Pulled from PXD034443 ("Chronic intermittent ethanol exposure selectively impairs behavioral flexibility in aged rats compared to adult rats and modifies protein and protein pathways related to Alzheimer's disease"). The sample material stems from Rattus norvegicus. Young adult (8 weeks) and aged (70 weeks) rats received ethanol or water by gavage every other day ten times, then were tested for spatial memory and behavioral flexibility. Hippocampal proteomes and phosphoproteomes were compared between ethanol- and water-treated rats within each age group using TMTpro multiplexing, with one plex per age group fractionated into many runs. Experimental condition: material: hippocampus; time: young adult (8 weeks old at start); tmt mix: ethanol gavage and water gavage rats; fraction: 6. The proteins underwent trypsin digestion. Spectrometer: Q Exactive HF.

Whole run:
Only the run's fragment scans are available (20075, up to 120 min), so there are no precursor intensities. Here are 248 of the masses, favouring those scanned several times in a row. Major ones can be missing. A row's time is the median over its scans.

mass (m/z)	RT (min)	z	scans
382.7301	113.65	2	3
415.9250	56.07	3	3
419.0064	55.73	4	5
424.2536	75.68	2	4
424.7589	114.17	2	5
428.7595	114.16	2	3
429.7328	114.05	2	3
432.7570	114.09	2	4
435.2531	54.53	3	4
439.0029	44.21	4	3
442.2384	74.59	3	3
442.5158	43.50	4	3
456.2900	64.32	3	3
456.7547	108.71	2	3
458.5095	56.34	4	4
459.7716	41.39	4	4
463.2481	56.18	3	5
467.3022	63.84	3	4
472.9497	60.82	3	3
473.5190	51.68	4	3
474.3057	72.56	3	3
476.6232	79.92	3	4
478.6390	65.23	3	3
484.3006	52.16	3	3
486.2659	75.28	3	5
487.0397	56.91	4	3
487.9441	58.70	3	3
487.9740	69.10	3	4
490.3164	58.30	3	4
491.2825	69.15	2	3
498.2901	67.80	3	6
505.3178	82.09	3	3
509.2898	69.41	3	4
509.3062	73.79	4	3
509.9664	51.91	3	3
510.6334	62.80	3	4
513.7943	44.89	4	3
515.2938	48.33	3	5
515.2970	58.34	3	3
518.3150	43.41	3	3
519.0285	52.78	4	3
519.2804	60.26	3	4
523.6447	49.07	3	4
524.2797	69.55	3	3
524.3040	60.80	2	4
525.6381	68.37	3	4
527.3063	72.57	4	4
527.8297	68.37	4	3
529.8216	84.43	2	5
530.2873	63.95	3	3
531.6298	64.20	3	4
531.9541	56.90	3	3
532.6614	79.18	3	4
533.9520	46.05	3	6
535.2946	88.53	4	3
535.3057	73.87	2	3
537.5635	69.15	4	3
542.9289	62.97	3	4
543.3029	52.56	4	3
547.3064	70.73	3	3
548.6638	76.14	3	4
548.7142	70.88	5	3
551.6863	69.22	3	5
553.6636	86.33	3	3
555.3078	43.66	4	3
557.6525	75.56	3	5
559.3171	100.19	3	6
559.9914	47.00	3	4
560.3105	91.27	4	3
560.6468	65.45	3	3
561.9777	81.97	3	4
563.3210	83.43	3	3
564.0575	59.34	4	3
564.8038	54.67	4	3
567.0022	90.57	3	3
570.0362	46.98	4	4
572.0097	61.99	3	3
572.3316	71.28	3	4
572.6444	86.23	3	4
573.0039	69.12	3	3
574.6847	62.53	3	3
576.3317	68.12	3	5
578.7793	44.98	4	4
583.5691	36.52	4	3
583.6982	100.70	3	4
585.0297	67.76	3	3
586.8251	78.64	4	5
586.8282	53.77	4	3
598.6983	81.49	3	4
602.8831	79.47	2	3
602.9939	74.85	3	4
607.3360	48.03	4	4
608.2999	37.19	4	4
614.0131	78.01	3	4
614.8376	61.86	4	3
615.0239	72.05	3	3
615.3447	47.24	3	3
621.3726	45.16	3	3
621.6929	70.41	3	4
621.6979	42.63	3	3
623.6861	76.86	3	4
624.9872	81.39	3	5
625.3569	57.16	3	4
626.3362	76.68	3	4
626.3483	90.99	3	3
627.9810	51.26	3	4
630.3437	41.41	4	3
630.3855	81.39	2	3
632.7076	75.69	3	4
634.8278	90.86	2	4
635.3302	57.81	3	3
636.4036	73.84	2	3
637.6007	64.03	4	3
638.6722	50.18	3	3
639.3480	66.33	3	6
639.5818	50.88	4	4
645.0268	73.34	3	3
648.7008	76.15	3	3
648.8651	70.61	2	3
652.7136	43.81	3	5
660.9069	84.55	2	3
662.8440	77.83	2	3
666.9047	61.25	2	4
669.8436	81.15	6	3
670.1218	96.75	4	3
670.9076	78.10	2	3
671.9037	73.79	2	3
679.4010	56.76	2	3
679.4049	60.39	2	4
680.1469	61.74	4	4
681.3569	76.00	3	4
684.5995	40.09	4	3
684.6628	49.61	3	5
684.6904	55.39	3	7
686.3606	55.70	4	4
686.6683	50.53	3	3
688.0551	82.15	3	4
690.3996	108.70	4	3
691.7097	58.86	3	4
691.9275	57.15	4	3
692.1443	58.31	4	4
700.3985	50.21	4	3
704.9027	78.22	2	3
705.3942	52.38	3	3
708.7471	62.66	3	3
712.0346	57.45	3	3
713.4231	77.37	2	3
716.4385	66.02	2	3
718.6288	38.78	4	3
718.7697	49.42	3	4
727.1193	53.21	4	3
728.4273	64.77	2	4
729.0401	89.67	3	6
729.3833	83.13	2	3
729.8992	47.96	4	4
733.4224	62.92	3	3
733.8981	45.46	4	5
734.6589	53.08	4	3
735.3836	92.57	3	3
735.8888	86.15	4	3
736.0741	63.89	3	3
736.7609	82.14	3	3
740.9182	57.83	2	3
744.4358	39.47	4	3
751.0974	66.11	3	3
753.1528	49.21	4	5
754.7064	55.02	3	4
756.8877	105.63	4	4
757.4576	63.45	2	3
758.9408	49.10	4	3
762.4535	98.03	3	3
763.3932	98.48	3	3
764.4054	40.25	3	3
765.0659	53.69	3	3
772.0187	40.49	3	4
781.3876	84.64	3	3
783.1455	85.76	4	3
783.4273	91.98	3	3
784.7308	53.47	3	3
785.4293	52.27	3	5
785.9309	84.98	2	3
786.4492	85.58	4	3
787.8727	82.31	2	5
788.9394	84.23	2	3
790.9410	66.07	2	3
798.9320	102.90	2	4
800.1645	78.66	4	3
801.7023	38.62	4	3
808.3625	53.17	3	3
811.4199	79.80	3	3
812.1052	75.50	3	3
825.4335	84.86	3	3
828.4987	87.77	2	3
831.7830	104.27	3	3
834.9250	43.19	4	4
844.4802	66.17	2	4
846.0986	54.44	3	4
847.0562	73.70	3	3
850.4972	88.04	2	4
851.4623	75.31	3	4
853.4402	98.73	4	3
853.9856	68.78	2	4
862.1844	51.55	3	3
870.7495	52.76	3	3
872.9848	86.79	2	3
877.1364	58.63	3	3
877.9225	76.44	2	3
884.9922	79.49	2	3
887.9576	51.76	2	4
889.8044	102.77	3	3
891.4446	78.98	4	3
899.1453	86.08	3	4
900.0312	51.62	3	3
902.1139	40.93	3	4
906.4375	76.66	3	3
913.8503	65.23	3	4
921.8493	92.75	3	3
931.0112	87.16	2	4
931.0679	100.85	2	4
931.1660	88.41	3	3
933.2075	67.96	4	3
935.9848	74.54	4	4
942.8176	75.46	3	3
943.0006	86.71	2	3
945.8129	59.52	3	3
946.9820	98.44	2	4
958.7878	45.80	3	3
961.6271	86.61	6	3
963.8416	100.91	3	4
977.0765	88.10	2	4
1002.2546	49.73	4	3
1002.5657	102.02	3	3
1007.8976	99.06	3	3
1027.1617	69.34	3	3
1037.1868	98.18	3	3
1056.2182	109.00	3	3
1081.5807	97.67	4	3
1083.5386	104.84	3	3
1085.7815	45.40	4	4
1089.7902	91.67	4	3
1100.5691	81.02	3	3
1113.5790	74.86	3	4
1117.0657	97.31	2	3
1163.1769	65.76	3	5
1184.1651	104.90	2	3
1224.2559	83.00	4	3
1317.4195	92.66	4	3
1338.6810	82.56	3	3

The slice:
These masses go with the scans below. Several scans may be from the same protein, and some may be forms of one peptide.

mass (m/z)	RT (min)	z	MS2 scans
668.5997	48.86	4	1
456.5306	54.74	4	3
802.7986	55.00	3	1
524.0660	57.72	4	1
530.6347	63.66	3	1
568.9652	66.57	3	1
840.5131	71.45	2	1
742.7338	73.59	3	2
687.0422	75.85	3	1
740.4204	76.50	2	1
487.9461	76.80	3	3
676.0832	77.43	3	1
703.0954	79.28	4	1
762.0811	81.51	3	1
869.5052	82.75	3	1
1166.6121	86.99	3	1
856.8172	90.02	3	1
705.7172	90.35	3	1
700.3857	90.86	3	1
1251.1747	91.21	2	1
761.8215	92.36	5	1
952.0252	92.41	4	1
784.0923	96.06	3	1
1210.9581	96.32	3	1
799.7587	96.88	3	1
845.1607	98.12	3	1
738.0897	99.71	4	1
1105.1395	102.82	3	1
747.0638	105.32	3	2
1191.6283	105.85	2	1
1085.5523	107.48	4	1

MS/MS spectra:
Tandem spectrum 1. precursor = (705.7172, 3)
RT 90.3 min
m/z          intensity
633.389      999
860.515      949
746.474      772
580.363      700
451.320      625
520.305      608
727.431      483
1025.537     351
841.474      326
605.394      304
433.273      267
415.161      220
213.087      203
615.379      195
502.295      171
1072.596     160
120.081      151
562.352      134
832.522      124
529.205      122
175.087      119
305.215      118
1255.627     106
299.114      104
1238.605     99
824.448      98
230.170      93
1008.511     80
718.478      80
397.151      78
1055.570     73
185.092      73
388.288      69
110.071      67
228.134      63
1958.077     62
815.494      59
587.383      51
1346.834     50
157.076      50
Peak identities:
- 451.320: y1
- 580.363: y2
- 727.431: y3
- 841.474: y4
- 1255.627: y7
- 433.273: b1
- 520.305: b2
- 633.389: b3
- 746.474: b4
- 860.515: b5
- 1072.596: b7
- 562.352: y2-H2O
- 824.448: y4-NH3
- 1025.537: y5-H2O
- 1238.605: y7-NH3
- 502.295: b2-H2O
- 615.379: b3-H2O
- 1055.570: b7-NH3
- 605.394: a3
- 718.478: a4
- 832.522: a5
- 185.092: int(PD-CO)
- 213.087: int(PD)
- 228.134: int(IN)
- 415.161: int(PDW[Oxidation])
- 529.205: int(NPDW[Oxidation])
- 120.081: immonium F
- 305.215: whole tag
Suggested sequence: [TMTpro]-QSIINPDW[Oxidation]NFEK[TMTpro]
Estimated confidence: 90%
From: Vesicle-fusing ATPase (Nsf, Q9QUL6)

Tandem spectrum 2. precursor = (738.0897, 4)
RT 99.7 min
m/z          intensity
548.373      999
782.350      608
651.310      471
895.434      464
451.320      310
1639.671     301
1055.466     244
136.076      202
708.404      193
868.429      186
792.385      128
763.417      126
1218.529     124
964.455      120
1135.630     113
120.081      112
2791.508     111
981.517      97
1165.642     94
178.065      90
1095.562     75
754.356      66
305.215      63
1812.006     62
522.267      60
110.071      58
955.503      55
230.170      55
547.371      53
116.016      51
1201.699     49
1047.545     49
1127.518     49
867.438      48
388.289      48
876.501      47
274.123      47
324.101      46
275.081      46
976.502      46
Peak identities:
- 451.320: y1
- 548.373: y2
- 708.404: y3
- 868.429: y4
- 981.517: y5
- 522.267: b2
- 651.310: b3
- 782.350: b4
- 895.434: b5
- 1055.466: b6
- 1218.529: b7
- 1639.671: b10
- 754.356: a4
- 867.438: a5
- 274.123: int(IC[Carbamidomethyl])
- 275.081: int(C[Carbamidomethyl]N)
- 324.101: int(C[Carbamidomethyl]Y)
- 120.081: immonium F
- 136.076: immonium Y
- 305.215: whole tag
Suggested sequence: [TMTpro]-GC[Carbamidomethyl]EMIC[Carbamidomethyl]YC[Carbamidomethyl]NFSELLC[Carbamidomethyl]C[Carbamidomethyl]PK[TMTpro]
Estimated confidence: 99%
From: Scrapie-responsive protein 1 (Scrg1, Q9Z0K6)

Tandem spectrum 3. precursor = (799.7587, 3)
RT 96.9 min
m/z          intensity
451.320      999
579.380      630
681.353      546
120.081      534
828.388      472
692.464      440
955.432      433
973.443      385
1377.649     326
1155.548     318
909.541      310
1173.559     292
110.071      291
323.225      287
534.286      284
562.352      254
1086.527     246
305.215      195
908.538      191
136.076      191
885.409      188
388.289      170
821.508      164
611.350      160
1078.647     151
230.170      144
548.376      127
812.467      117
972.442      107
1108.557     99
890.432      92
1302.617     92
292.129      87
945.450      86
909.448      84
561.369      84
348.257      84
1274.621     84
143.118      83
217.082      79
Peak identities:
- 451.320: y1
- 579.380: y2
- 692.464: y3
- 821.508: y4
- 908.538: y5
- 1078.647: y7
- 534.286: b2
- 681.353: b3
- 828.388: b4
- 885.409: b5
- 972.442: b6
- 561.369: y2-H2O
- 562.352: y2-NH3
- 1108.557: b8-CH4SO
- 217.082: int(SE)
- 292.129: int(SFG)
- 120.081: immonium F
- 305.215: whole tag
Suggested sequence: [TMTpro]-NDFM[Oxidation]GSLSFGISELQK[TMTpro]
Estimated confidence: 99%
From: Protein kinase C beta type (Prkcb, P68403)

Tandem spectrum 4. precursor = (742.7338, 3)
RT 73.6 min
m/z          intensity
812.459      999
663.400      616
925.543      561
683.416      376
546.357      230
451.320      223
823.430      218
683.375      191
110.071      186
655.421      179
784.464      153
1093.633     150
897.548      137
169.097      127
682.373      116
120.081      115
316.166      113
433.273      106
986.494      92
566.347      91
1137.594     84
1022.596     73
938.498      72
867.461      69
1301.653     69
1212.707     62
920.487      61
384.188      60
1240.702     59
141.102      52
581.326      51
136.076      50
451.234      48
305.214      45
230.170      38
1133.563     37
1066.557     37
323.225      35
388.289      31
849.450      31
Peak identities:
- 451.320: y1
- 566.347: y2
- 663.400: y3
- 823.430: y4
- 986.494: y5
- 1133.563: y6
- 1301.653: y8
- 433.273: b1
- 546.357: b2
- 683.416: b3
- 812.459: b4
- 925.543: b5
- 1022.596: b6
- 1093.633: b7
- 1240.702: b8
- 655.421: a3
- 784.464: a4
- 897.548: a5
- 1212.707: a8
- 141.102: int(PA-CO)
- 169.097: int(PA)
- 316.166: int(PAF)
- 110.071: immonium H
- 120.081: immonium F
- 136.076: immonium Y
- 305.214: whole tag
Suggested sequence: [TMTpro]-QLHEIPAFYC[Carbamidomethyl]PDK[TMTpro]
Estimated confidence: 99%
From: Family with sequence similarity 117, member B (Fam117b, F1M8D5)

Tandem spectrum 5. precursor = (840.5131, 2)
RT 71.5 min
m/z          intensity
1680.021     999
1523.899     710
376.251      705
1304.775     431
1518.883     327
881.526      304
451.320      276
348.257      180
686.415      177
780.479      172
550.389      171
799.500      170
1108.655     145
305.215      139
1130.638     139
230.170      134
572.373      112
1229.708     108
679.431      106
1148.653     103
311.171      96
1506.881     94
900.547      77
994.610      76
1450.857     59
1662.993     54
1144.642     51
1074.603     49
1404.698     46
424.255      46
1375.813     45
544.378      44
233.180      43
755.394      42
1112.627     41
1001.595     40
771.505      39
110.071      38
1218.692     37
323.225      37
Peak identities:
- 451.320: y1
- 550.389: y2
- 679.431: y3
- 780.479: y4
- 881.526: y5
- 994.610: y6
- 1108.655: y7
- 1304.775: y9
- 376.251: b1
- 572.373: b3
- 686.415: b4
- 799.500: b5
- 900.547: b6
- 1001.595: b7
- 1130.638: b8
- 1229.708: b9
- 1112.627: b8-H2O
- 348.257: a1
- 544.378: a3
- 771.505: a5
- 1680.021: prec
- 311.171: int(PVN)
- 424.255: int(PVNI)
- 305.215: whole tag
Suggested sequence: [TMTpro]-APVNITTEVK[TMTpro]
Estimated confidence: 99%
From: Elongation factor 1-alpha 2 (Eef1a2, P62632)

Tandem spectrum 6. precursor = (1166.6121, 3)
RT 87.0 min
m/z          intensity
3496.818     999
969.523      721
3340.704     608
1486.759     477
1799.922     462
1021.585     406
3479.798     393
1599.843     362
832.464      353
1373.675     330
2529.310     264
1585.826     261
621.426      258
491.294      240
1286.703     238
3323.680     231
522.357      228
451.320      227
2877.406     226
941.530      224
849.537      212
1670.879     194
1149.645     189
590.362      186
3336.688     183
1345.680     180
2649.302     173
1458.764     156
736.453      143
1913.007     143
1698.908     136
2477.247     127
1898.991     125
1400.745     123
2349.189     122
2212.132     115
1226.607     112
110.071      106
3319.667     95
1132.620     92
Peak identities:
- 451.320: y1
- 522.357: y2
- 621.426: y3
- 736.453: y4
- 849.537: y5
- 1021.585: y7
- 1149.645: y8
- 1286.703: y9
- 1400.745: y10
- 1585.826: y12
- 1698.908: y13
- 1898.991: y15
- 2529.310: y20
- 491.294: b1
- 590.362: b2
- 832.464: b5
- 969.523: b6
- 1226.607: b8
- 1373.675: b9
- 1486.759: b10
- 1599.843: b11
- 1670.879: b12
- 1799.922: b13
- 1913.007: b14
- 2212.132: b17
- 2349.189: b18
- 2477.247: b19
- 2649.302: b21
- 2877.406: b23
- 1132.620: y8-NH3
- 941.530: a6
- 1345.680: a9
- 1458.764: a10
- 110.071: immonium H
Suggested sequence: [TMTpro]-WVGGQHPC[Carbamidomethyl]FIIAEIGQNHQGDLDVAK[TMTpro]
Estimated confidence: 99%
From: N-acetylneuraminate-9-phosphate synthase (Nans, A0A8I6GKW3)

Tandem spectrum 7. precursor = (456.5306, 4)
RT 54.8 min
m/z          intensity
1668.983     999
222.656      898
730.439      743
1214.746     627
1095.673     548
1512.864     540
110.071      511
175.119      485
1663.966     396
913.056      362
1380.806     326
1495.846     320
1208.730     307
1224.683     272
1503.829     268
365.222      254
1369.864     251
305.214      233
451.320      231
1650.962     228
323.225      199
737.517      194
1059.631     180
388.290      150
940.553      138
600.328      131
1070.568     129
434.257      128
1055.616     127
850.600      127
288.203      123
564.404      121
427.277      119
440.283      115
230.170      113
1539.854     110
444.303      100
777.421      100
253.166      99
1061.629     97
Peak identities:
- 175.119: y1
- 444.303: y3
- 222.656: y3++
- 365.222: y6++
- 737.517: b1
- 850.600: b2
- 427.277: y3-NH3
- 305.214: whole tag
Suggested sequence: [TMTpro]-K[TMTpro]LEDLGDLRR
Estimated confidence: 99%
From: Hook microtubule-tethering protein 3 (Hook3, A0A8I6AQA0)

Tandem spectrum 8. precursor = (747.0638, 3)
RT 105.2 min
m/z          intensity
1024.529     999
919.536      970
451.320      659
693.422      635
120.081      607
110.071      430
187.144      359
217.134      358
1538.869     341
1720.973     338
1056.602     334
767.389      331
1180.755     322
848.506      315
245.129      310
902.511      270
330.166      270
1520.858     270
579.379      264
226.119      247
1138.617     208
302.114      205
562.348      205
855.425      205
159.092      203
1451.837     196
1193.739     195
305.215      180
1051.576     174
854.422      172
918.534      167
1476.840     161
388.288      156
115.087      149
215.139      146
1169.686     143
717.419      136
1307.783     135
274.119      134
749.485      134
Peak identities:
- 451.320: y1
- 579.379: y2
- 693.422: y3
- 918.534: y5
- 215.139: b2
- 330.166: b3
- 562.348: y2-NH3
- 187.144: a2
- 120.081: immonium F
- 159.092: immonium W
- 305.215: whole tag
Suggested sequence: TIDWVSFVEIMPQNQK[TMTpro]
Estimated confidence: 90%
From: ATP synthase peripheral stalk subunit d, mitochondrial (Atp5pd, P31399)

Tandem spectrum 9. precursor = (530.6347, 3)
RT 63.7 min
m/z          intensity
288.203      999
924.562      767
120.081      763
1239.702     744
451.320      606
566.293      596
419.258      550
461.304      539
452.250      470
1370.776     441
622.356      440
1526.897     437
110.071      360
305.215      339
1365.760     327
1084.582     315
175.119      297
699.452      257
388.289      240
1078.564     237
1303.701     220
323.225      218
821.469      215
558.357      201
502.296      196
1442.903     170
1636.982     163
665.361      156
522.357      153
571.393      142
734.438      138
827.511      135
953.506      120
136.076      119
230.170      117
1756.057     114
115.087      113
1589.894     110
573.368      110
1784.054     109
Peak identities:
- 451.320: y1
- 522.357: y2
- 734.438: y4
- 821.469: y5
- 452.250: b1
- 622.356: b3
- 558.357: b3-CH4SO
- 1589.894: prec
- 120.081: immonium F
- 305.215: whole tag
Suggested sequence: [TMTpro]-M[Oxidation]IGFSET[Dehydrated]AK[TMTpro]
Estimated confidence: 40%
Competing matches: [TMTpro]-M[Oxidation]IGFSE[Dehydrated]TAK[TMTpro] (confidence 25%); [TMTpro]-M[Oxidation]IGFS[Dehydrated]ETAK[TMTpro] (confidence 25%)
The doubt is over which residue is modified.
From: Vesicle-fusing ATPase (Nsf, Q9QUL6)

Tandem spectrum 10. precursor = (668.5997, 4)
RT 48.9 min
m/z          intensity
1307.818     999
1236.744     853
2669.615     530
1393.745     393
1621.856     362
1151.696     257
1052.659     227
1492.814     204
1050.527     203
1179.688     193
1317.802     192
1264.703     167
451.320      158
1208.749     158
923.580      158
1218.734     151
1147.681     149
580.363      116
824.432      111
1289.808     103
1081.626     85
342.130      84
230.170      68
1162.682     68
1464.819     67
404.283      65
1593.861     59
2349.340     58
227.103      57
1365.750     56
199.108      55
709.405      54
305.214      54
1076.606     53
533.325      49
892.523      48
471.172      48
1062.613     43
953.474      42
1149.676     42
Peak identities:
- 451.320: y1
- 580.363: y2
- 709.405: y3
- 824.432: y4
- 953.474: y5
- 1050.527: y6
- 923.580: b3
- 1149.676: b5
- 1264.703: b6
- 1393.745: b7
- 1492.814: b8
- 1621.856: b9
- 1365.750: a7
- 1464.819: a8
- 1593.861: a9
- 342.130: int(PED)
- 471.172: int(PEDE)
- 305.214: whole tag
Suggested sequence: [TMTpro]-EGK[TMTpro]PEDEVEPEDEEK[TMTpro]
Estimated confidence: 99%
From: Transcription elongation factor A like 3 (Tceal6, M0RBL8)

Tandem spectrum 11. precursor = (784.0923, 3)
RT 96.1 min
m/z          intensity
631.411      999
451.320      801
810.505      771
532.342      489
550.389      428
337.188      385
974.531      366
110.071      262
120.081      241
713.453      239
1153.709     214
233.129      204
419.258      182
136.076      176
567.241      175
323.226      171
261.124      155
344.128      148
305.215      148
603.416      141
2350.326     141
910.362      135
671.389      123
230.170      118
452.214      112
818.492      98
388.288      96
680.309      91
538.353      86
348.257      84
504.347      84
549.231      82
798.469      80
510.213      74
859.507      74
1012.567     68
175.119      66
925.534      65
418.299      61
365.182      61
Peak identities:
- 451.320: y1
- 550.389: y2
- 713.453: y3
- 810.505: y4
- 925.534: y5
- 1012.567: y6
- 419.258: b1
- 532.342: b2
- 631.411: b3
- 859.507: b5
- 974.531: b6
- 504.347: a2
- 603.416: a3
- 233.129: int(PY-CO)
- 261.124: int(PY)
- 344.128: int(PMD)
- 365.182: int(PN[Ammonia-loss]GL)
- 452.214: int(PN[Ammonia-loss]GLS)
- 567.241: int(PN[Ammonia-loss]GLSD)
- 136.076: immonium Y
- 305.215: whole tag
Suggested sequence: [TMTpro]-NLVPMDPN[Ammonia-loss]GLSDPYVK[TMTpro]
Estimated confidence: 70%
Competing matches: another sequence or form (confidence 30%)
From: Protein kinase C beta type (Prkcb, P68403), if the peptide is right

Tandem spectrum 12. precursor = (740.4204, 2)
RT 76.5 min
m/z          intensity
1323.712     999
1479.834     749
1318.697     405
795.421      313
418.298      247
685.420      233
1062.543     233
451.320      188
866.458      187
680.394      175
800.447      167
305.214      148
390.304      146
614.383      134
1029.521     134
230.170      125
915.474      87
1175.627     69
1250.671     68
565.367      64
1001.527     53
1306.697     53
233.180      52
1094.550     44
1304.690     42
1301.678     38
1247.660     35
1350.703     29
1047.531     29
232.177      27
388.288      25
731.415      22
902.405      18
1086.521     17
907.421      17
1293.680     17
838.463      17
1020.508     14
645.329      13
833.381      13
Peak identities:
- 451.320: y1
- 614.383: y2
- 685.420: y3
- 800.447: y4
- 915.474: y5
- 1062.543: y6
- 418.298: b1
- 565.367: b2
- 680.394: b3
- 795.421: b4
- 866.458: b5
- 1029.521: b6
- 390.304: a1
- 838.463: a5
- 1001.527: a6
- 731.415: prec-H2O++
- 1479.834: prec
- 305.214: whole tag
Suggested sequence: [TMTpro]-IFDDAYK[TMTpro]
Estimated confidence: 99%
From: Vesicle-fusing ATPase (Nsf, Q9QUL6)

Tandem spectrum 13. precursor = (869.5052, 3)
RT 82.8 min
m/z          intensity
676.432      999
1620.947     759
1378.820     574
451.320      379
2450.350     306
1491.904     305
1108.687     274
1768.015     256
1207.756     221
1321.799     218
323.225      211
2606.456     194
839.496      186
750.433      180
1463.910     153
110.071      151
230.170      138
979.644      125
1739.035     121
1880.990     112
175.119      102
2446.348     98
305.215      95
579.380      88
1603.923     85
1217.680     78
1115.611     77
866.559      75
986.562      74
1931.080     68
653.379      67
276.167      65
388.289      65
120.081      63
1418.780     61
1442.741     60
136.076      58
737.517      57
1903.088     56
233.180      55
Peak identities:
- 451.320: y1
- 579.380: y2
- 676.432: y3
- 839.496: y4
- 986.562: y5
- 1115.611: y6
- 737.517: b1
- 866.559: b2
- 979.644: b3
- 1108.687: b4
- 1207.756: b5
- 1321.799: b6
- 1378.820: b7
- 1491.904: b8
- 1620.947: b9
- 1768.015: b10
- 1931.080: b11
- 1603.923: b9-NH3
- 1463.910: a8
- 1903.088: a11
- 120.081: immonium F
- 136.076: immonium Y
- 305.215: whole tag
Suggested sequence: [TMTpro]-K[TMTpro]ELEVNGIEFYPQK[TMTpro]
Estimated confidence: 99%
From: Neuronal-specific septin-3 (Septin3, Q9WU34)

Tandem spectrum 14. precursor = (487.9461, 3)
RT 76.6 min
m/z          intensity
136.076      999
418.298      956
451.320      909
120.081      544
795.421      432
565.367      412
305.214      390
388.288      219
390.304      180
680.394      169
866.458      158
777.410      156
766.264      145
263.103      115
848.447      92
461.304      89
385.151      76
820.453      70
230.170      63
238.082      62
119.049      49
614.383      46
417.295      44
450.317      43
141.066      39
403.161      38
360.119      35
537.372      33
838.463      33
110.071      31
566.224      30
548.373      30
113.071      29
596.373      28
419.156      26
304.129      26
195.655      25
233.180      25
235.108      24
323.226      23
Peak identities: nothing assigned
Suggested sequence: unknown

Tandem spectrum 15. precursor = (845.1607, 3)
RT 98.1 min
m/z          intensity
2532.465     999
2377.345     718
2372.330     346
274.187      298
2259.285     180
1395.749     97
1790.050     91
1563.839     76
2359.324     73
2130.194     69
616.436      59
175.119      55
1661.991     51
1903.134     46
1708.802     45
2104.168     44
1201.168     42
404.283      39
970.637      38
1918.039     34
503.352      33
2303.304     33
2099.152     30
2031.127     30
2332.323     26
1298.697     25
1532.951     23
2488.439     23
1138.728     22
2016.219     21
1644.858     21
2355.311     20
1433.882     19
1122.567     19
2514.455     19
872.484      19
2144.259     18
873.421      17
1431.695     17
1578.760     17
Peak identities:
- 175.119: y1
- 274.187: y2
- 872.484: y7
- 1298.697: y11
- 1395.749: y12
- 1563.839: y14
- 1918.039: y17
- 2031.127: y18
- 2130.194: y19
- 404.283: b1
- 503.352: b2
- 616.436: b3
- 970.637: b6
- 1138.728: b8
- 1433.882: b11
- 1532.951: b12
- 1661.991: b13
- 1790.050: b14
- 1903.134: b15
- 2016.219: b16
Suggested sequence: [TMTpro]-VVLPTRPAPPTVEQILEDVR
Estimated confidence: 99%
From: UPF0449 protein C19orf25 homolog (Q6AY72)

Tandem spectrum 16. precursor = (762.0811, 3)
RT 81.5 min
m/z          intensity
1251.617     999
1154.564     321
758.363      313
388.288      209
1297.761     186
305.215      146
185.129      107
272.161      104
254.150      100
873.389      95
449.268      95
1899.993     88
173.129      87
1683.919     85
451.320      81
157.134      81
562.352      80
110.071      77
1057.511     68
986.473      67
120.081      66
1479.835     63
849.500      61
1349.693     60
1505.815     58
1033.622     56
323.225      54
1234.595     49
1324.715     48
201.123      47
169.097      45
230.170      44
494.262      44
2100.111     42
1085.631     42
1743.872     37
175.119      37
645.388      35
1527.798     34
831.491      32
Peak identities:
- 175.119: y1
- 758.363: y5
- 873.389: y6
- 986.473: y7
- 1057.511: y8
- 1154.564: y9
- 1251.617: y10
- 1683.919: y11
- 1899.993: y13
- 2100.111: y15
- 185.129: b2
- 272.161: b3
- 1033.622: b7
- 1234.595: y10-NH3
- 254.150: b3-H2O
- 157.134: a2
- 169.097: int(PA)
- 173.129: int(SL-CO)
- 201.123: int(SL)
- 494.262: int(PPAID)
- 562.352: int(EK[TMTpro])
- 305.215: whole tag
Suggested sequence: LASLSEK[TMTpro]PPAIDWAYYR
Estimated confidence: 99%
From: ATP synthase peripheral stalk subunit d, mitochondrial (Atp5pd, P31399)

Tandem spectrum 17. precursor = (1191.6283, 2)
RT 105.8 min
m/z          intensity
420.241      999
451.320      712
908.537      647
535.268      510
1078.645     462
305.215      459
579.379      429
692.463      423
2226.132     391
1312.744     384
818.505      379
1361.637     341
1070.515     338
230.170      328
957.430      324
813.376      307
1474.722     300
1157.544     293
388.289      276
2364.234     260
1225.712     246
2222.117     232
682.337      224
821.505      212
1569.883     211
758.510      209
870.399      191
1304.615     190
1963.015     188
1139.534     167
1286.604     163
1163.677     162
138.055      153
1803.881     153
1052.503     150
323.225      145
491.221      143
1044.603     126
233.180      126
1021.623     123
Relative to scan 3, the neutral mass is about 15.01 Da lighter. Shared peaks include scan 3's y1, y2, y3, y4, y5 and y7. Shifted by that mass: that scan's b4 to 813.376, b5 to 870.399, b6 to 957.430.
Peak identities:
- 451.320: y1
- 579.379: y2
- 692.463: y3
- 821.505: y4
- 908.537: y5
- 1021.623: y6
- 1078.645: y7
- 1225.712: y8
- 1312.744: y9
- 1569.883: y12
- 1963.015: y15
- 420.241: b1
- 535.268: b2
- 682.337: b3
- 813.376: b4
- 870.399: b5
- 957.430: b6
- 1070.515: b7
- 1157.544: b8
- 1304.615: b9
- 1361.637: b10
- 1474.722: b11
- 1803.881: b14
- 1052.503: b7-H2O
- 1139.534: b8-H2O
- 1286.604: b9-H2O
- 305.215: whole tag
Suggested sequence: [TMTpro]-N[Deamidated]DFMGSLSFGISELQK[TMTpro]
Estimated confidence: 99%
From: Protein kinase C beta type (Prkcb, P68403)

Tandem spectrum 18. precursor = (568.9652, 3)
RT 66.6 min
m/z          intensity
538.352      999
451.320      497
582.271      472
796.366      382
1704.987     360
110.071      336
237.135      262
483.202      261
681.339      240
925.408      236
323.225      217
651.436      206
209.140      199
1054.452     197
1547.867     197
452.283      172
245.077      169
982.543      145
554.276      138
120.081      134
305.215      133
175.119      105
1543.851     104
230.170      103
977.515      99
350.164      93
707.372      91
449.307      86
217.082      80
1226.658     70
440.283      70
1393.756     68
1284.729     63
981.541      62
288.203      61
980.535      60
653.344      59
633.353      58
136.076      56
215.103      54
Peak identities:
- 451.320: y1
- 538.352: y2
- 651.436: y3
- 237.135: b2
- 483.202: b4
- 582.271: b5
- 681.339: b6
- 796.366: b7
- 925.408: b8
- 1054.452: b9
- 350.164: b3-H2O
- 209.140: a2
- 554.276: a5
- 653.344: a6
- 215.103: int(DV)
- 217.082: int(DE-CO)
- 245.077: int(DE)
- 110.071: immonium H
- 305.215: whole tag
Suggested sequence: HVMDVVDEELSK[TMTpro]
Estimated confidence: 99%
From: Lon protease homolog, mitochondrial (Lonp1, Q924S5)

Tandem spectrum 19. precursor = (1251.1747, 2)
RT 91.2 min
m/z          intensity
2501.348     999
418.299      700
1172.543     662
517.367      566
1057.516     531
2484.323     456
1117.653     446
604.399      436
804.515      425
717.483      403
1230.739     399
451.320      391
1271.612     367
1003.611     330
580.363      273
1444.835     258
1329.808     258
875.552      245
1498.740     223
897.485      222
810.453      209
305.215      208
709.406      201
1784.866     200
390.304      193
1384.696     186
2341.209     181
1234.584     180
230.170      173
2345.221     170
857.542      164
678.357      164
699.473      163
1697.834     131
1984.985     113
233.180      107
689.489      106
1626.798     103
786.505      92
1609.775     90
Peak identities:
- 451.320: y1
- 580.363: y2
- 709.406: y3
- 810.453: y4
- 897.485: y5
- 1057.516: y6
- 1172.543: y7
- 1271.612: y8
- 1384.696: y9
- 1498.740: y10
- 1626.798: y11
- 1697.834: y12
- 1784.866: y13
- 1984.985: y15
- 418.299: b1
- 517.367: b2
- 604.399: b3
- 717.483: b4
- 804.515: b5
- 875.552: b6
- 1003.611: b7
- 1117.653: b8
- 1230.739: b9
- 1329.808: b10
- 1444.835: b11
- 1609.775: y11-NH3
- 699.473: b4-H2O
- 786.505: b5-H2O
- 857.542: b6-H2O
- 390.304: a1
- 689.489: a4
- 2501.348: prec
- 305.215: whole tag
Suggested sequence: [TMTpro]-LVSLSAQNLVDC[Carbamidomethyl]STEEK[TMTpro]
Estimated confidence: 99%
From: Cathepsin S (Ctss, Q02765)

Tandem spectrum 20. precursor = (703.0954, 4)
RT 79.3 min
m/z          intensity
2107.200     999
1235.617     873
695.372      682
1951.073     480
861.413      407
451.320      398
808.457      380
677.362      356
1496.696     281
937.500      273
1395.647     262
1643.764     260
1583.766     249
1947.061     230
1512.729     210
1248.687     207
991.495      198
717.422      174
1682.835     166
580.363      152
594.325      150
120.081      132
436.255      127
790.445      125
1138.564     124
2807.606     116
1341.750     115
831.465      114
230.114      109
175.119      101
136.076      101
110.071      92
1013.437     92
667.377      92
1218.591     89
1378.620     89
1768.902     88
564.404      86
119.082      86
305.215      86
Peak identities:
- 451.320: y1
- 580.363: y2
- 717.422: y3
- 831.465: y4
- 991.495: y5
- 1138.564: y6
- 1235.617: y7
- 1395.647: y8
- 1496.696: y9
- 1643.764: y10
- 436.255: b1
- 594.325: b3
- 695.372: b4
- 808.457: b5
- 937.500: b6
- 1218.591: y7-NH3
- 1378.620: y8-NH3
- 677.362: b4-H2O
- 790.445: b5-H2O
- 667.377: a4
- 230.114: int(TQ)
- 110.071: immonium H
- 120.081: immonium F
- 305.215: whole tag
Suggested sequence: [TMTpro]-MTGTLETQFTC[Carbamidomethyl]PFC[Carbamidomethyl]NHEK[TMTpro]
Estimated confidence: 99%
From: Transcription elongation factor 1 homolog (Elof1, A6JNZ0)

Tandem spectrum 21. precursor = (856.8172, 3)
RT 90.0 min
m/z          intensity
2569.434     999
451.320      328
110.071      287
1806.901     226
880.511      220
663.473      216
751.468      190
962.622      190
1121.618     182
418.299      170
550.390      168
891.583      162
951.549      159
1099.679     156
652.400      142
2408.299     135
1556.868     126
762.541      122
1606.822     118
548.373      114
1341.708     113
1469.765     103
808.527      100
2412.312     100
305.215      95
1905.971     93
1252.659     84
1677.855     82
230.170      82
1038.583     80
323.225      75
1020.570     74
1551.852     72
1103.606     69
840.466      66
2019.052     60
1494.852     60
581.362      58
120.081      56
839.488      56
Peak identities:
- 451.320: y1
- 550.390: y2
- 663.473: y3
- 762.541: y4
- 891.583: y5
- 962.622: y6
- 1099.679: y7
- 418.299: b1
- 581.362: b2
- 652.400: b3
- 751.468: b4
- 880.511: b5
- 951.549: b6
- 1038.583: b7
- 1341.708: b10
- 1469.765: b11
- 1606.822: b12
- 1677.855: b13
- 1806.901: b14
- 1905.971: b15
- 2019.052: b16
- 1020.570: b7-H2O
- 1121.618: b8-H2O
- 1252.659: b9-H2O
- 110.071: immonium H
- 305.215: whole tag
Suggested sequence: [TMTpro]-IYAVEASTMAQHAEVLVK[TMTpro]
Estimated confidence: 99%
From: Histone-arginine methyltransferase CARM1 (Carm1, Q4AE70)

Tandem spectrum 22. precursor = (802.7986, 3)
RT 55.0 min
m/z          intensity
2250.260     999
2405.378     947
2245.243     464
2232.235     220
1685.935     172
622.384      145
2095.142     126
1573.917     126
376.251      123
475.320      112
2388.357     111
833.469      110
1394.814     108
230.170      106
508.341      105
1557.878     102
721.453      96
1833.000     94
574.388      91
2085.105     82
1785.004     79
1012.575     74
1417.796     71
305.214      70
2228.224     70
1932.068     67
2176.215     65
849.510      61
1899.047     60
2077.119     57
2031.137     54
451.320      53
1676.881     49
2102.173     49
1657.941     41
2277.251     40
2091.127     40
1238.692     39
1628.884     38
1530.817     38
Peak identities:
- 451.320: y1
- 508.341: y2
- 622.384: y3
- 721.453: y4
- 849.510: y5
- 1012.575: y6
- 1573.917: y8
- 1833.000: y11
- 1932.068: y12
- 2031.137: y13
- 376.251: b1
- 475.320: b2
- 574.388: b3
- 833.469: b6
- 1394.814: b8
- 1557.878: b9
- 1685.935: b10
- 1785.004: b11
- 1899.047: b12
- 1657.941: a10
- 305.214: whole tag
Suggested sequence: [TMTpro]-AVVGSDK[TMTpro]EYQVNGK[TMTpro]
Estimated confidence: 99%
From: Neuronal-specific septin-3 (Septin3, Q9WU34)

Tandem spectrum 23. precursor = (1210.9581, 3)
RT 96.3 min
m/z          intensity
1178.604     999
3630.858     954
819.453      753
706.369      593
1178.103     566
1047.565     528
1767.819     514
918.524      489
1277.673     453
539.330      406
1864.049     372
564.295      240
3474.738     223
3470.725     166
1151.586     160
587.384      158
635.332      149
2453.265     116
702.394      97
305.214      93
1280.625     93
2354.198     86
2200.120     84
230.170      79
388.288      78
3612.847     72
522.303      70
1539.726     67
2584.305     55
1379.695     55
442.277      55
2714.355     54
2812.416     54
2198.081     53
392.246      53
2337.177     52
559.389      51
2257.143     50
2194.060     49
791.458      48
Peak identities:
- 442.277: y4
- 539.330: y5
- 702.394: y6
- 1151.586: y10
- 1280.625: y11
- 1379.695: y12
- 1539.726: y13
- 1767.819: y15
- 2200.120: y16
- 2257.143: y17
- 2354.198: y18
- 2453.265: y19
- 2584.305: y20
- 2812.416: y22
- 392.246: b1
- 564.295: b3
- 635.332: b4
- 706.369: b5
- 819.453: b6
- 918.524: b7
- 1047.565: b8
- 1178.604: b9
- 1277.673: b10
- 1864.049: b13
- 522.303: y5-NH3
- 2337.177: y18-NH3
- 791.458: a6
- 3630.858: prec
- 587.384: int(PGK[TMTpro])
- 305.214: whole tag
Suggested sequence: [TMTpro]-SGDAAIVEMVPGK[TMTpro]PMC[Carbamidomethyl]VESFSQYPPLGR
Estimated confidence: 99%
From: Elongation factor 1-alpha 2 (Eef1a2, P62632)

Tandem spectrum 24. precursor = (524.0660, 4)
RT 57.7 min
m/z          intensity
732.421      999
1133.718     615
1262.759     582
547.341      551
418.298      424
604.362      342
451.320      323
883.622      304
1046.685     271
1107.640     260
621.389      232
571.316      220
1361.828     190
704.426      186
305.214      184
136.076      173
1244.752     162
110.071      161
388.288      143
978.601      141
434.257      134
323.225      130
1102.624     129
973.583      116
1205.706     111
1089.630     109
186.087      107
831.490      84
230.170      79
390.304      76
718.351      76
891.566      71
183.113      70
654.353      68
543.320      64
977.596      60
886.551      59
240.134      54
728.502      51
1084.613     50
Peak identities:
- 451.320: y1
- 883.622: y2
- 1046.685: y3
- 1133.718: y4
- 1262.759: y5
- 1361.828: y6
- 418.298: b1
- 547.341: b2
- 604.362: b3
- 732.421: b4
- 831.490: b5
- 1244.752: y5-H2O
- 390.304: a1
- 704.426: a4
- 186.087: int(GQ)
- 136.076: immonium Y
- 305.214: whole tag
Suggested sequence: [TMTpro]-LEGQVESYK[TMTpro]K[TMTpro]
Estimated confidence: 99%
From: Hook microtubule-tethering protein 3 (Hook3, A0A8I6AQA0)

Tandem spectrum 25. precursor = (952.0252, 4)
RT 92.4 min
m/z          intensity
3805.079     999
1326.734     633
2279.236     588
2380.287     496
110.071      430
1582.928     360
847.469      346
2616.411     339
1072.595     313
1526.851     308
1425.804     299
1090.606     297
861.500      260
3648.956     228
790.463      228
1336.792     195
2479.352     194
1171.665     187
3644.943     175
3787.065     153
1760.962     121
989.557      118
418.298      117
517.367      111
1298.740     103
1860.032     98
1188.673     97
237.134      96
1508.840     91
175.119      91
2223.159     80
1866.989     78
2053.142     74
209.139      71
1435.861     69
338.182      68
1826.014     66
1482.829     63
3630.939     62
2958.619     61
Peak identities:
- 175.119: y1
- 847.469: y7
- 1336.792: y9
- 1435.861: y10
- 1582.928: y11
- 1826.014: y13
- 2053.142: y15
- 2279.236: y17
- 2380.287: y18
- 2479.352: y19
- 2616.411: y20
- 418.298: b1
- 517.367: b2
- 790.463: b5
- 861.500: b6
- 989.557: b7
- 1090.606: b8
- 1326.734: b10
- 1425.804: b11
- 1526.851: b12
- 1866.989: b15
- 2223.159: b18
- 2958.619: b22
- 3630.939: b28
- 1072.595: b8-H2O
- 1171.665: b9-H2O
- 1508.840: b12-H2O
- 1298.740: a10
- 3805.079: prec
- 209.139: int(VH-CO)
- 237.134: int(VH)
- 338.182: int(TVH)
- 110.071: immonium H
Suggested sequence: [TMTpro]-IVSGEAQTVHVTPENLQDFVGK[TMTpro]PVFTVER
Estimated confidence: 99%
From: Lon protease homolog, mitochondrial (Lonp1, Q924S5)

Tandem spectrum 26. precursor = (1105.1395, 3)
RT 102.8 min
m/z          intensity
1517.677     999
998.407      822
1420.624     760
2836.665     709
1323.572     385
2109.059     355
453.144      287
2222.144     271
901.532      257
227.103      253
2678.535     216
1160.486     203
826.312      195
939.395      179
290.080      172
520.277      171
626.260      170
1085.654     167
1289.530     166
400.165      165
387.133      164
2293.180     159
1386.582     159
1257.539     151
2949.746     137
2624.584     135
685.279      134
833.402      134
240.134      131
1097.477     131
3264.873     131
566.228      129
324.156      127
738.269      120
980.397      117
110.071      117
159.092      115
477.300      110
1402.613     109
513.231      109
Peak identities:
- 513.231: y4
- 685.279: y6
- 998.407: y9
- 1097.477: y10
- 1323.572: y12
- 1420.624: y13
- 1517.677: y14
- 290.080: b2
- 453.144: b3
- 566.228: b4
- 826.312: b6
- 939.395: b7
- 980.397: y9-H2O
- 1402.613: y13-H2O
- 227.103: int(PE)
- 240.134: int(PAA)
- 324.156: int(PEP)
- 387.133: int(C[Carbamidomethyl]PE)
- 400.165: int(PAAC[Carbamidomethyl])
- 520.277: int(PPPEV)
- 626.260: int(PAAC[Carbamidomethyl]PE)
- 110.071: immonium H
Suggested sequence: C[Carbamidomethyl]EYLMELMTPAAC[Carbamidomethyl]PEPPPEVPTDGDHDEL
Estimated confidence: 90%
From: Glucosidase 2 subunit beta (Prkcsh, F7EM53)

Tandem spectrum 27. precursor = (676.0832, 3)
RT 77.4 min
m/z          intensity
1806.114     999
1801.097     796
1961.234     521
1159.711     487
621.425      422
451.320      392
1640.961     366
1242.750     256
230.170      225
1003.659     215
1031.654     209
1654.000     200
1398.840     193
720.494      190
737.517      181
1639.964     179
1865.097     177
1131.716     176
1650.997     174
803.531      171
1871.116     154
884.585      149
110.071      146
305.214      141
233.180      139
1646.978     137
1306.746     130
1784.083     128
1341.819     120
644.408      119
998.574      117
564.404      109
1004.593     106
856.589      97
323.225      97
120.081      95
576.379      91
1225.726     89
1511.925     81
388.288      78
Peak identities:
- 451.320: y1
- 564.404: y2
- 621.425: y3
- 720.494: y4
- 737.517: b1
- 884.585: b2
- 1031.654: b3
- 1159.711: b4
- 1306.746: b5
- 803.531: y5-CH4SO
- 1225.726: y8-CH4SO
- 1242.750: b5-CH4SO
- 1341.819: b6-CH4SO
- 1398.840: b7-CH4SO
- 1511.925: b8-CH4SO
- 856.589: a2
- 1003.659: a3
- 1131.716: a4
- 120.081: immonium F
- 305.214: whole tag
Suggested sequence: [TMTpro]-K[TMTpro]FFQM[Oxidation]VGLK[TMTpro]
Estimated confidence: 99%
From: Parvalbumin alpha (Pvalb, P02625)

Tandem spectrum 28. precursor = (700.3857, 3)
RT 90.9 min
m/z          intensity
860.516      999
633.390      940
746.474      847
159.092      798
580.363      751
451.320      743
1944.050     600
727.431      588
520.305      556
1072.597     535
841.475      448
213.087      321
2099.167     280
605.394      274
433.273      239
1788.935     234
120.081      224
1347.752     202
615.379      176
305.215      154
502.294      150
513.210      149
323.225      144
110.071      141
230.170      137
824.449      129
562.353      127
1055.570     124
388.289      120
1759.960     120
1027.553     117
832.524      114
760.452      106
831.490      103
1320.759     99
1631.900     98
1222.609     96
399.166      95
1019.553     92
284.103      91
Relative to scan 1, the neutral mass is about 15.99 Da lighter. The peaks in common include scan 1's b3, b4, b5, b7, y1, y2, y3 and y4.
Peak identities:
- 451.320: y1
- 580.363: y2
- 727.431: y3
- 841.475: y4
- 1027.553: y5
- 433.273: b1
- 520.305: b2
- 633.390: b3
- 746.474: b4
- 860.516: b5
- 1072.597: b7
- 562.353: y2-H2O
- 824.449: y4-NH3
- 1222.609: y7-NH3
- 502.294: b2-H2O
- 615.379: b3-H2O
- 1055.570: b7-NH3
- 605.394: a3
- 832.524: a5
- 213.087: int(PD)
- 399.166: int(PDW)
- 513.210: int(NPDW)
- 120.081: immonium F
- 159.092: immonium W
- 305.215: whole tag
Suggested sequence: [TMTpro]-QSIINPDWNFEK[TMTpro]
Estimated confidence: 99%
From: Vesicle-fusing ATPase (Nsf, Q9QUL6)

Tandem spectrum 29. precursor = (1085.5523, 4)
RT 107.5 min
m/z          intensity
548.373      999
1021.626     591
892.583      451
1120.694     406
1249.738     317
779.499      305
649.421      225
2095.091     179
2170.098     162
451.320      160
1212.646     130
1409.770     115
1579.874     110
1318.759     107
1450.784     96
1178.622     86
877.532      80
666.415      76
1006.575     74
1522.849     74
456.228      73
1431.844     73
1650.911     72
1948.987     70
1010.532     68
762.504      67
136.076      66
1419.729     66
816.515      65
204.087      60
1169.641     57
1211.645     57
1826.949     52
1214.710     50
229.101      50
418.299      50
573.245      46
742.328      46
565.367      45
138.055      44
Peak identities:
- 451.320: y1
- 548.373: y2
- 649.421: y3
- 762.504: y4
- 877.532: y5
- 1006.575: y6
- 1169.641: y7
- 418.299: b1
- 565.367: b2
- 666.415: b3
- 779.499: b4
- 892.583: b5
- 1021.626: b6
- 1120.694: b7
- 1249.738: b8
- 1409.770: b9
- 1522.849: b10
- 1579.874: b11
- 1650.911: b12
- 2095.091: b16
- 2170.098: prec++
- 229.101: int(PM)
- 456.228: int(PMVQ)
- 136.076: immonium Y
Suggested sequence: [TMTpro]-LFTLIEVEC[Carbamidomethyl]LGAC[Carbamidomethyl]VNAPMVQINDDYYEDLTPK[TMTpro]
Estimated confidence: 99%
From: NADH dehydrogenase [ubiquinone] flavoprotein 2, mitochondrial (Ndufv2, P19234)

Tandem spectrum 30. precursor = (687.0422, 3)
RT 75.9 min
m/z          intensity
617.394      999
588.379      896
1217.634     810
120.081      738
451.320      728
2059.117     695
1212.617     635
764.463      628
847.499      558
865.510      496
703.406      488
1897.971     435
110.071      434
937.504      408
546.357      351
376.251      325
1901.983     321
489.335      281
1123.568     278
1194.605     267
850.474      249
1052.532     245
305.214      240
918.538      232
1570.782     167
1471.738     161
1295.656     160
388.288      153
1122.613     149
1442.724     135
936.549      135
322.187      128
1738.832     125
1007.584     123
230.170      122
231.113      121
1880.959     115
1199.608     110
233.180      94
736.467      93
Peak identities:
- 451.320: y1
- 588.379: y2
- 703.406: y3
- 850.474: y4
- 937.504: y5
- 1052.532: y6
- 1123.568: y7
- 1194.605: y8
- 1295.656: y9
- 1442.724: y10
- 1570.782: y12
- 376.251: b1
- 489.335: b2
- 546.357: b3
- 617.394: b4
- 764.463: b5
- 865.510: b6
- 936.549: b7
- 1007.584: b8
- 1122.613: b9
- 1471.738: b12
- 847.499: b6-H2O
- 918.538: b7-H2O
- 736.467: a5
- 2059.117: prec
- 110.071: immonium H
- 120.081: immonium F
- 305.214: whole tag
Suggested sequence: [TMTpro]-AIGAFTAADSFDHK[TMTpro]
Estimated confidence: 99%
From: Parvalbumin alpha (Pvalb, P02625)

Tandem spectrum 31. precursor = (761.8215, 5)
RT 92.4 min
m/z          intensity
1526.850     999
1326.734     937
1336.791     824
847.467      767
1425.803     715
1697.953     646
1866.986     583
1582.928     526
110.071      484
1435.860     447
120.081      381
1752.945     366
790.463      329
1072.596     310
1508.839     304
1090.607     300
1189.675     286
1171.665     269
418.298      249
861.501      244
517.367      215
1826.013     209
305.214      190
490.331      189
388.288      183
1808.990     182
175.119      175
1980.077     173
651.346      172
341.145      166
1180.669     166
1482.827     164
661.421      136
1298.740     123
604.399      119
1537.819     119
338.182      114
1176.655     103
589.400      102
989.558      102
The same neutral mass as scan 25, at another charge and at about the same time. The peaks in common include scan 25's b12, b15, y1, y7, y9, y10, y11 and y13.
Peak identities:
- 175.119: y1
- 651.346: y5
- 847.467: y7
- 1336.791: y9
- 1435.860: y10
- 1582.928: y11
- 1697.953: y12
- 1826.013: y13
- 418.298: b1
- 517.367: b2
- 604.399: b3
- 661.421: b4
- 790.463: b5
- 861.501: b6
- 989.558: b7
- 1090.607: b8
- 1189.675: b9
- 1326.734: b10
- 1425.803: b11
- 1526.850: b12
- 1752.945: b14
- 1866.986: b15
- 1980.077: b16
- 1808.990: y13-NH3
- 1072.596: b8-H2O
- 1171.665: b9-H2O
- 1508.839: b12-H2O
- 1298.740: a10
- 338.182: int(TVH)
- 341.145: int(PEN)
- 490.331: int(GK[TMTpro])
- 589.400: int(VGK[TMTpro])
- 110.071: immonium H
- 120.081: immonium F
- 305.214: whole tag
Suggested sequence: [TMTpro]-IVSGEAQTVHVTPENLQDFVGK[TMTpro]PVFTVER
Estimated confidence: 99%
From: Lon protease homolog, mitochondrial (Lonp1, Q924S5)

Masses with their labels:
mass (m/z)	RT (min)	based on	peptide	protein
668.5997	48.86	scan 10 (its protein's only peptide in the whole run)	[TMTpro]-EGK[TMTpro]PEDEVEPEDEEK[TMTpro]	Tceal6 (rests on one peptide)
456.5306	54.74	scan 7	[TMTpro]-K[TMTpro]LEDLGDLRR	Hook3
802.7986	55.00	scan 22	[TMTpro]-AVVGSDK[TMTpro]EYQVNGK[TMTpro]	Septin3
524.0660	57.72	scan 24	[TMTpro]-LEGQVESYK[TMTpro]K[TMTpro]	Hook3
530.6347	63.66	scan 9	[TMTpro]-M[Oxidation]IGFSET[Dehydrated]AK[TMTpro] (site uncertain)	Nsf
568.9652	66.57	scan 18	HVMDVVDEELSK[TMTpro]	Lonp1
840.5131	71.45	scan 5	[TMTpro]-APVNITTEVK[TMTpro]	Eef1a2
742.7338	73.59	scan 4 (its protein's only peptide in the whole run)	[TMTpro]-QLHEIPAFYC[Carbamidomethyl]PDK[TMTpro]	Fam117b (rests on one peptide)
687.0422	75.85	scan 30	[TMTpro]-AIGAFTAADSFDHK[TMTpro]	Pvalb
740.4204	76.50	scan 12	[TMTpro]-IFDDAYK[TMTpro]	Nsf
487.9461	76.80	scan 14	no label	-
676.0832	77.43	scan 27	[TMTpro]-K[TMTpro]FFQM[Oxidation]VGLK[TMTpro]	Pvalb
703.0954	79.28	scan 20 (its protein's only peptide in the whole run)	[TMTpro]-MTGTLETQFTC[Carbamidomethyl]PFC[Carbamidomethyl]NHEK[TMTpro]	Elof1 (rests on one peptide)
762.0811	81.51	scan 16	LASLSEK[TMTpro]PPAIDWAYYR	Atp5pd
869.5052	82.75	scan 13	[TMTpro]-K[TMTpro]ELEVNGIEFYPQK[TMTpro]	Septin3
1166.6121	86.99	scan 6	[TMTpro]-WVGGQHPC[Carbamidomethyl]FIIAEIGQNHQGDLDVAK[TMTpro]	Nans
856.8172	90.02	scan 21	[TMTpro]-IYAVEASTMAQHAEVLVK[TMTpro]	Carm1
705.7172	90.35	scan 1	[TMTpro]-QSIINPDW[Oxidation]NFEK[TMTpro]	Nsf
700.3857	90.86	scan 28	[TMTpro]-QSIINPDWNFEK[TMTpro]	Nsf
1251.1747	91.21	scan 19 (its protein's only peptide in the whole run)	[TMTpro]-LVSLSAQNLVDC[Carbamidomethyl]STEEK[TMTpro]	Ctss (rests on one peptide)
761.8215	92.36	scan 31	[TMTpro]-IVSGEAQTVHVTPENLQDFVGK[TMTpro]PVFTVER	Lonp1
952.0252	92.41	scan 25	[TMTpro]-IVSGEAQTVHVTPENLQDFVGK[TMTpro]PVFTVER	Lonp1
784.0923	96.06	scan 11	[TMTpro]-NLVPMDPN[Ammonia-loss]GLSDPYVK[TMTpro] (uncertain)	Prkcb, if the peptide is right
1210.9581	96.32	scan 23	[TMTpro]-SGDAAIVEMVPGK[TMTpro]PMC[Carbamidomethyl]VESFSQYPPLGR	Eef1a2
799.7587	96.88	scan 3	[TMTpro]-NDFM[Oxidation]GSLSFGISELQK[TMTpro]	Prkcb
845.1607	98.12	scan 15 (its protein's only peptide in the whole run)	[TMTpro]-VVLPTRPAPPTVEQILEDVR	UPF0449 protein C19orf25 homolog (Q6AY72) (rests on one peptide)
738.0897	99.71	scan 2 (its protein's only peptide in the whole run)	[TMTpro]-GC[Carbamidomethyl]EMIC[Carbamidomethyl]YC[Carbamidomethyl]NFSELLC[Carbamidomethyl]C[Carbamidomethyl]PK[TMTpro]	Scrg1 (rests on one peptide)
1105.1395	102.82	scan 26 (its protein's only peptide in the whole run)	C[Carbamidomethyl]EYLMELMTPAAC[Carbamidomethyl]PEPPPEVPTDGDHDEL	Prkcsh (rests on one peptide)
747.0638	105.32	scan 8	TIDWVSFVEIMPQNQK[TMTpro]	Atp5pd
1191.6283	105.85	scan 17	[TMTpro]-N[Deamidated]DFMGSLSFGISELQK[TMTpro]	Prkcb
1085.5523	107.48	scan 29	[TMTpro]-LFTLIEVEC[Carbamidomethyl]LGAC[Carbamidomethyl]VNAPMVQINDDYYEDLTPK[TMTpro]	Ndufv2

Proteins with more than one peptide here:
- Scans 1, 9, 12 and 28: 3 peptides of Vesicle-fusing ATPase (Nsf, Q9QUL6). These scans cover residues 206-217, 573-581 and 588-594 of its 744 residues.
- Scans 5 and 23: 2 peptides of Elongation factor 1-alpha 2 (Eef1a2, P62632). These scans cover residues 281-290 and 396-423 of its 463 residues.
- Scans 7 and 24: 2 peptides of Hook microtubule-tethering protein 3 (Hook3, A0A8I6AQA0). These scans cover residues 316-335 of its 720 residues.
- Scans 8 and 16: 2 peptides of ATP synthase peripheral stalk subunit d, mitochondrial (Atp5pd, P31399). These scans cover residues 10-25 and 42-58 of its 161 residues.
- Scans 13 and 22: 2 peptides of Neuronal-specific septin-3 (Septin3, Q9WU34). These scans cover residues 226-239 and 262-275 of its 358 residues.
- Scans 18, 25 and 31: 2 peptides of Lon protease homolog, mitochondrial (Lonp1, Q924S5). These scans cover residues 423-434 and 717-745 of its 950 residues.
- Scans 27 and 30: 2 peptides of Parvalbumin alpha (Pvalb, P02625). These scans cover residues 15-37 of its 110 residues.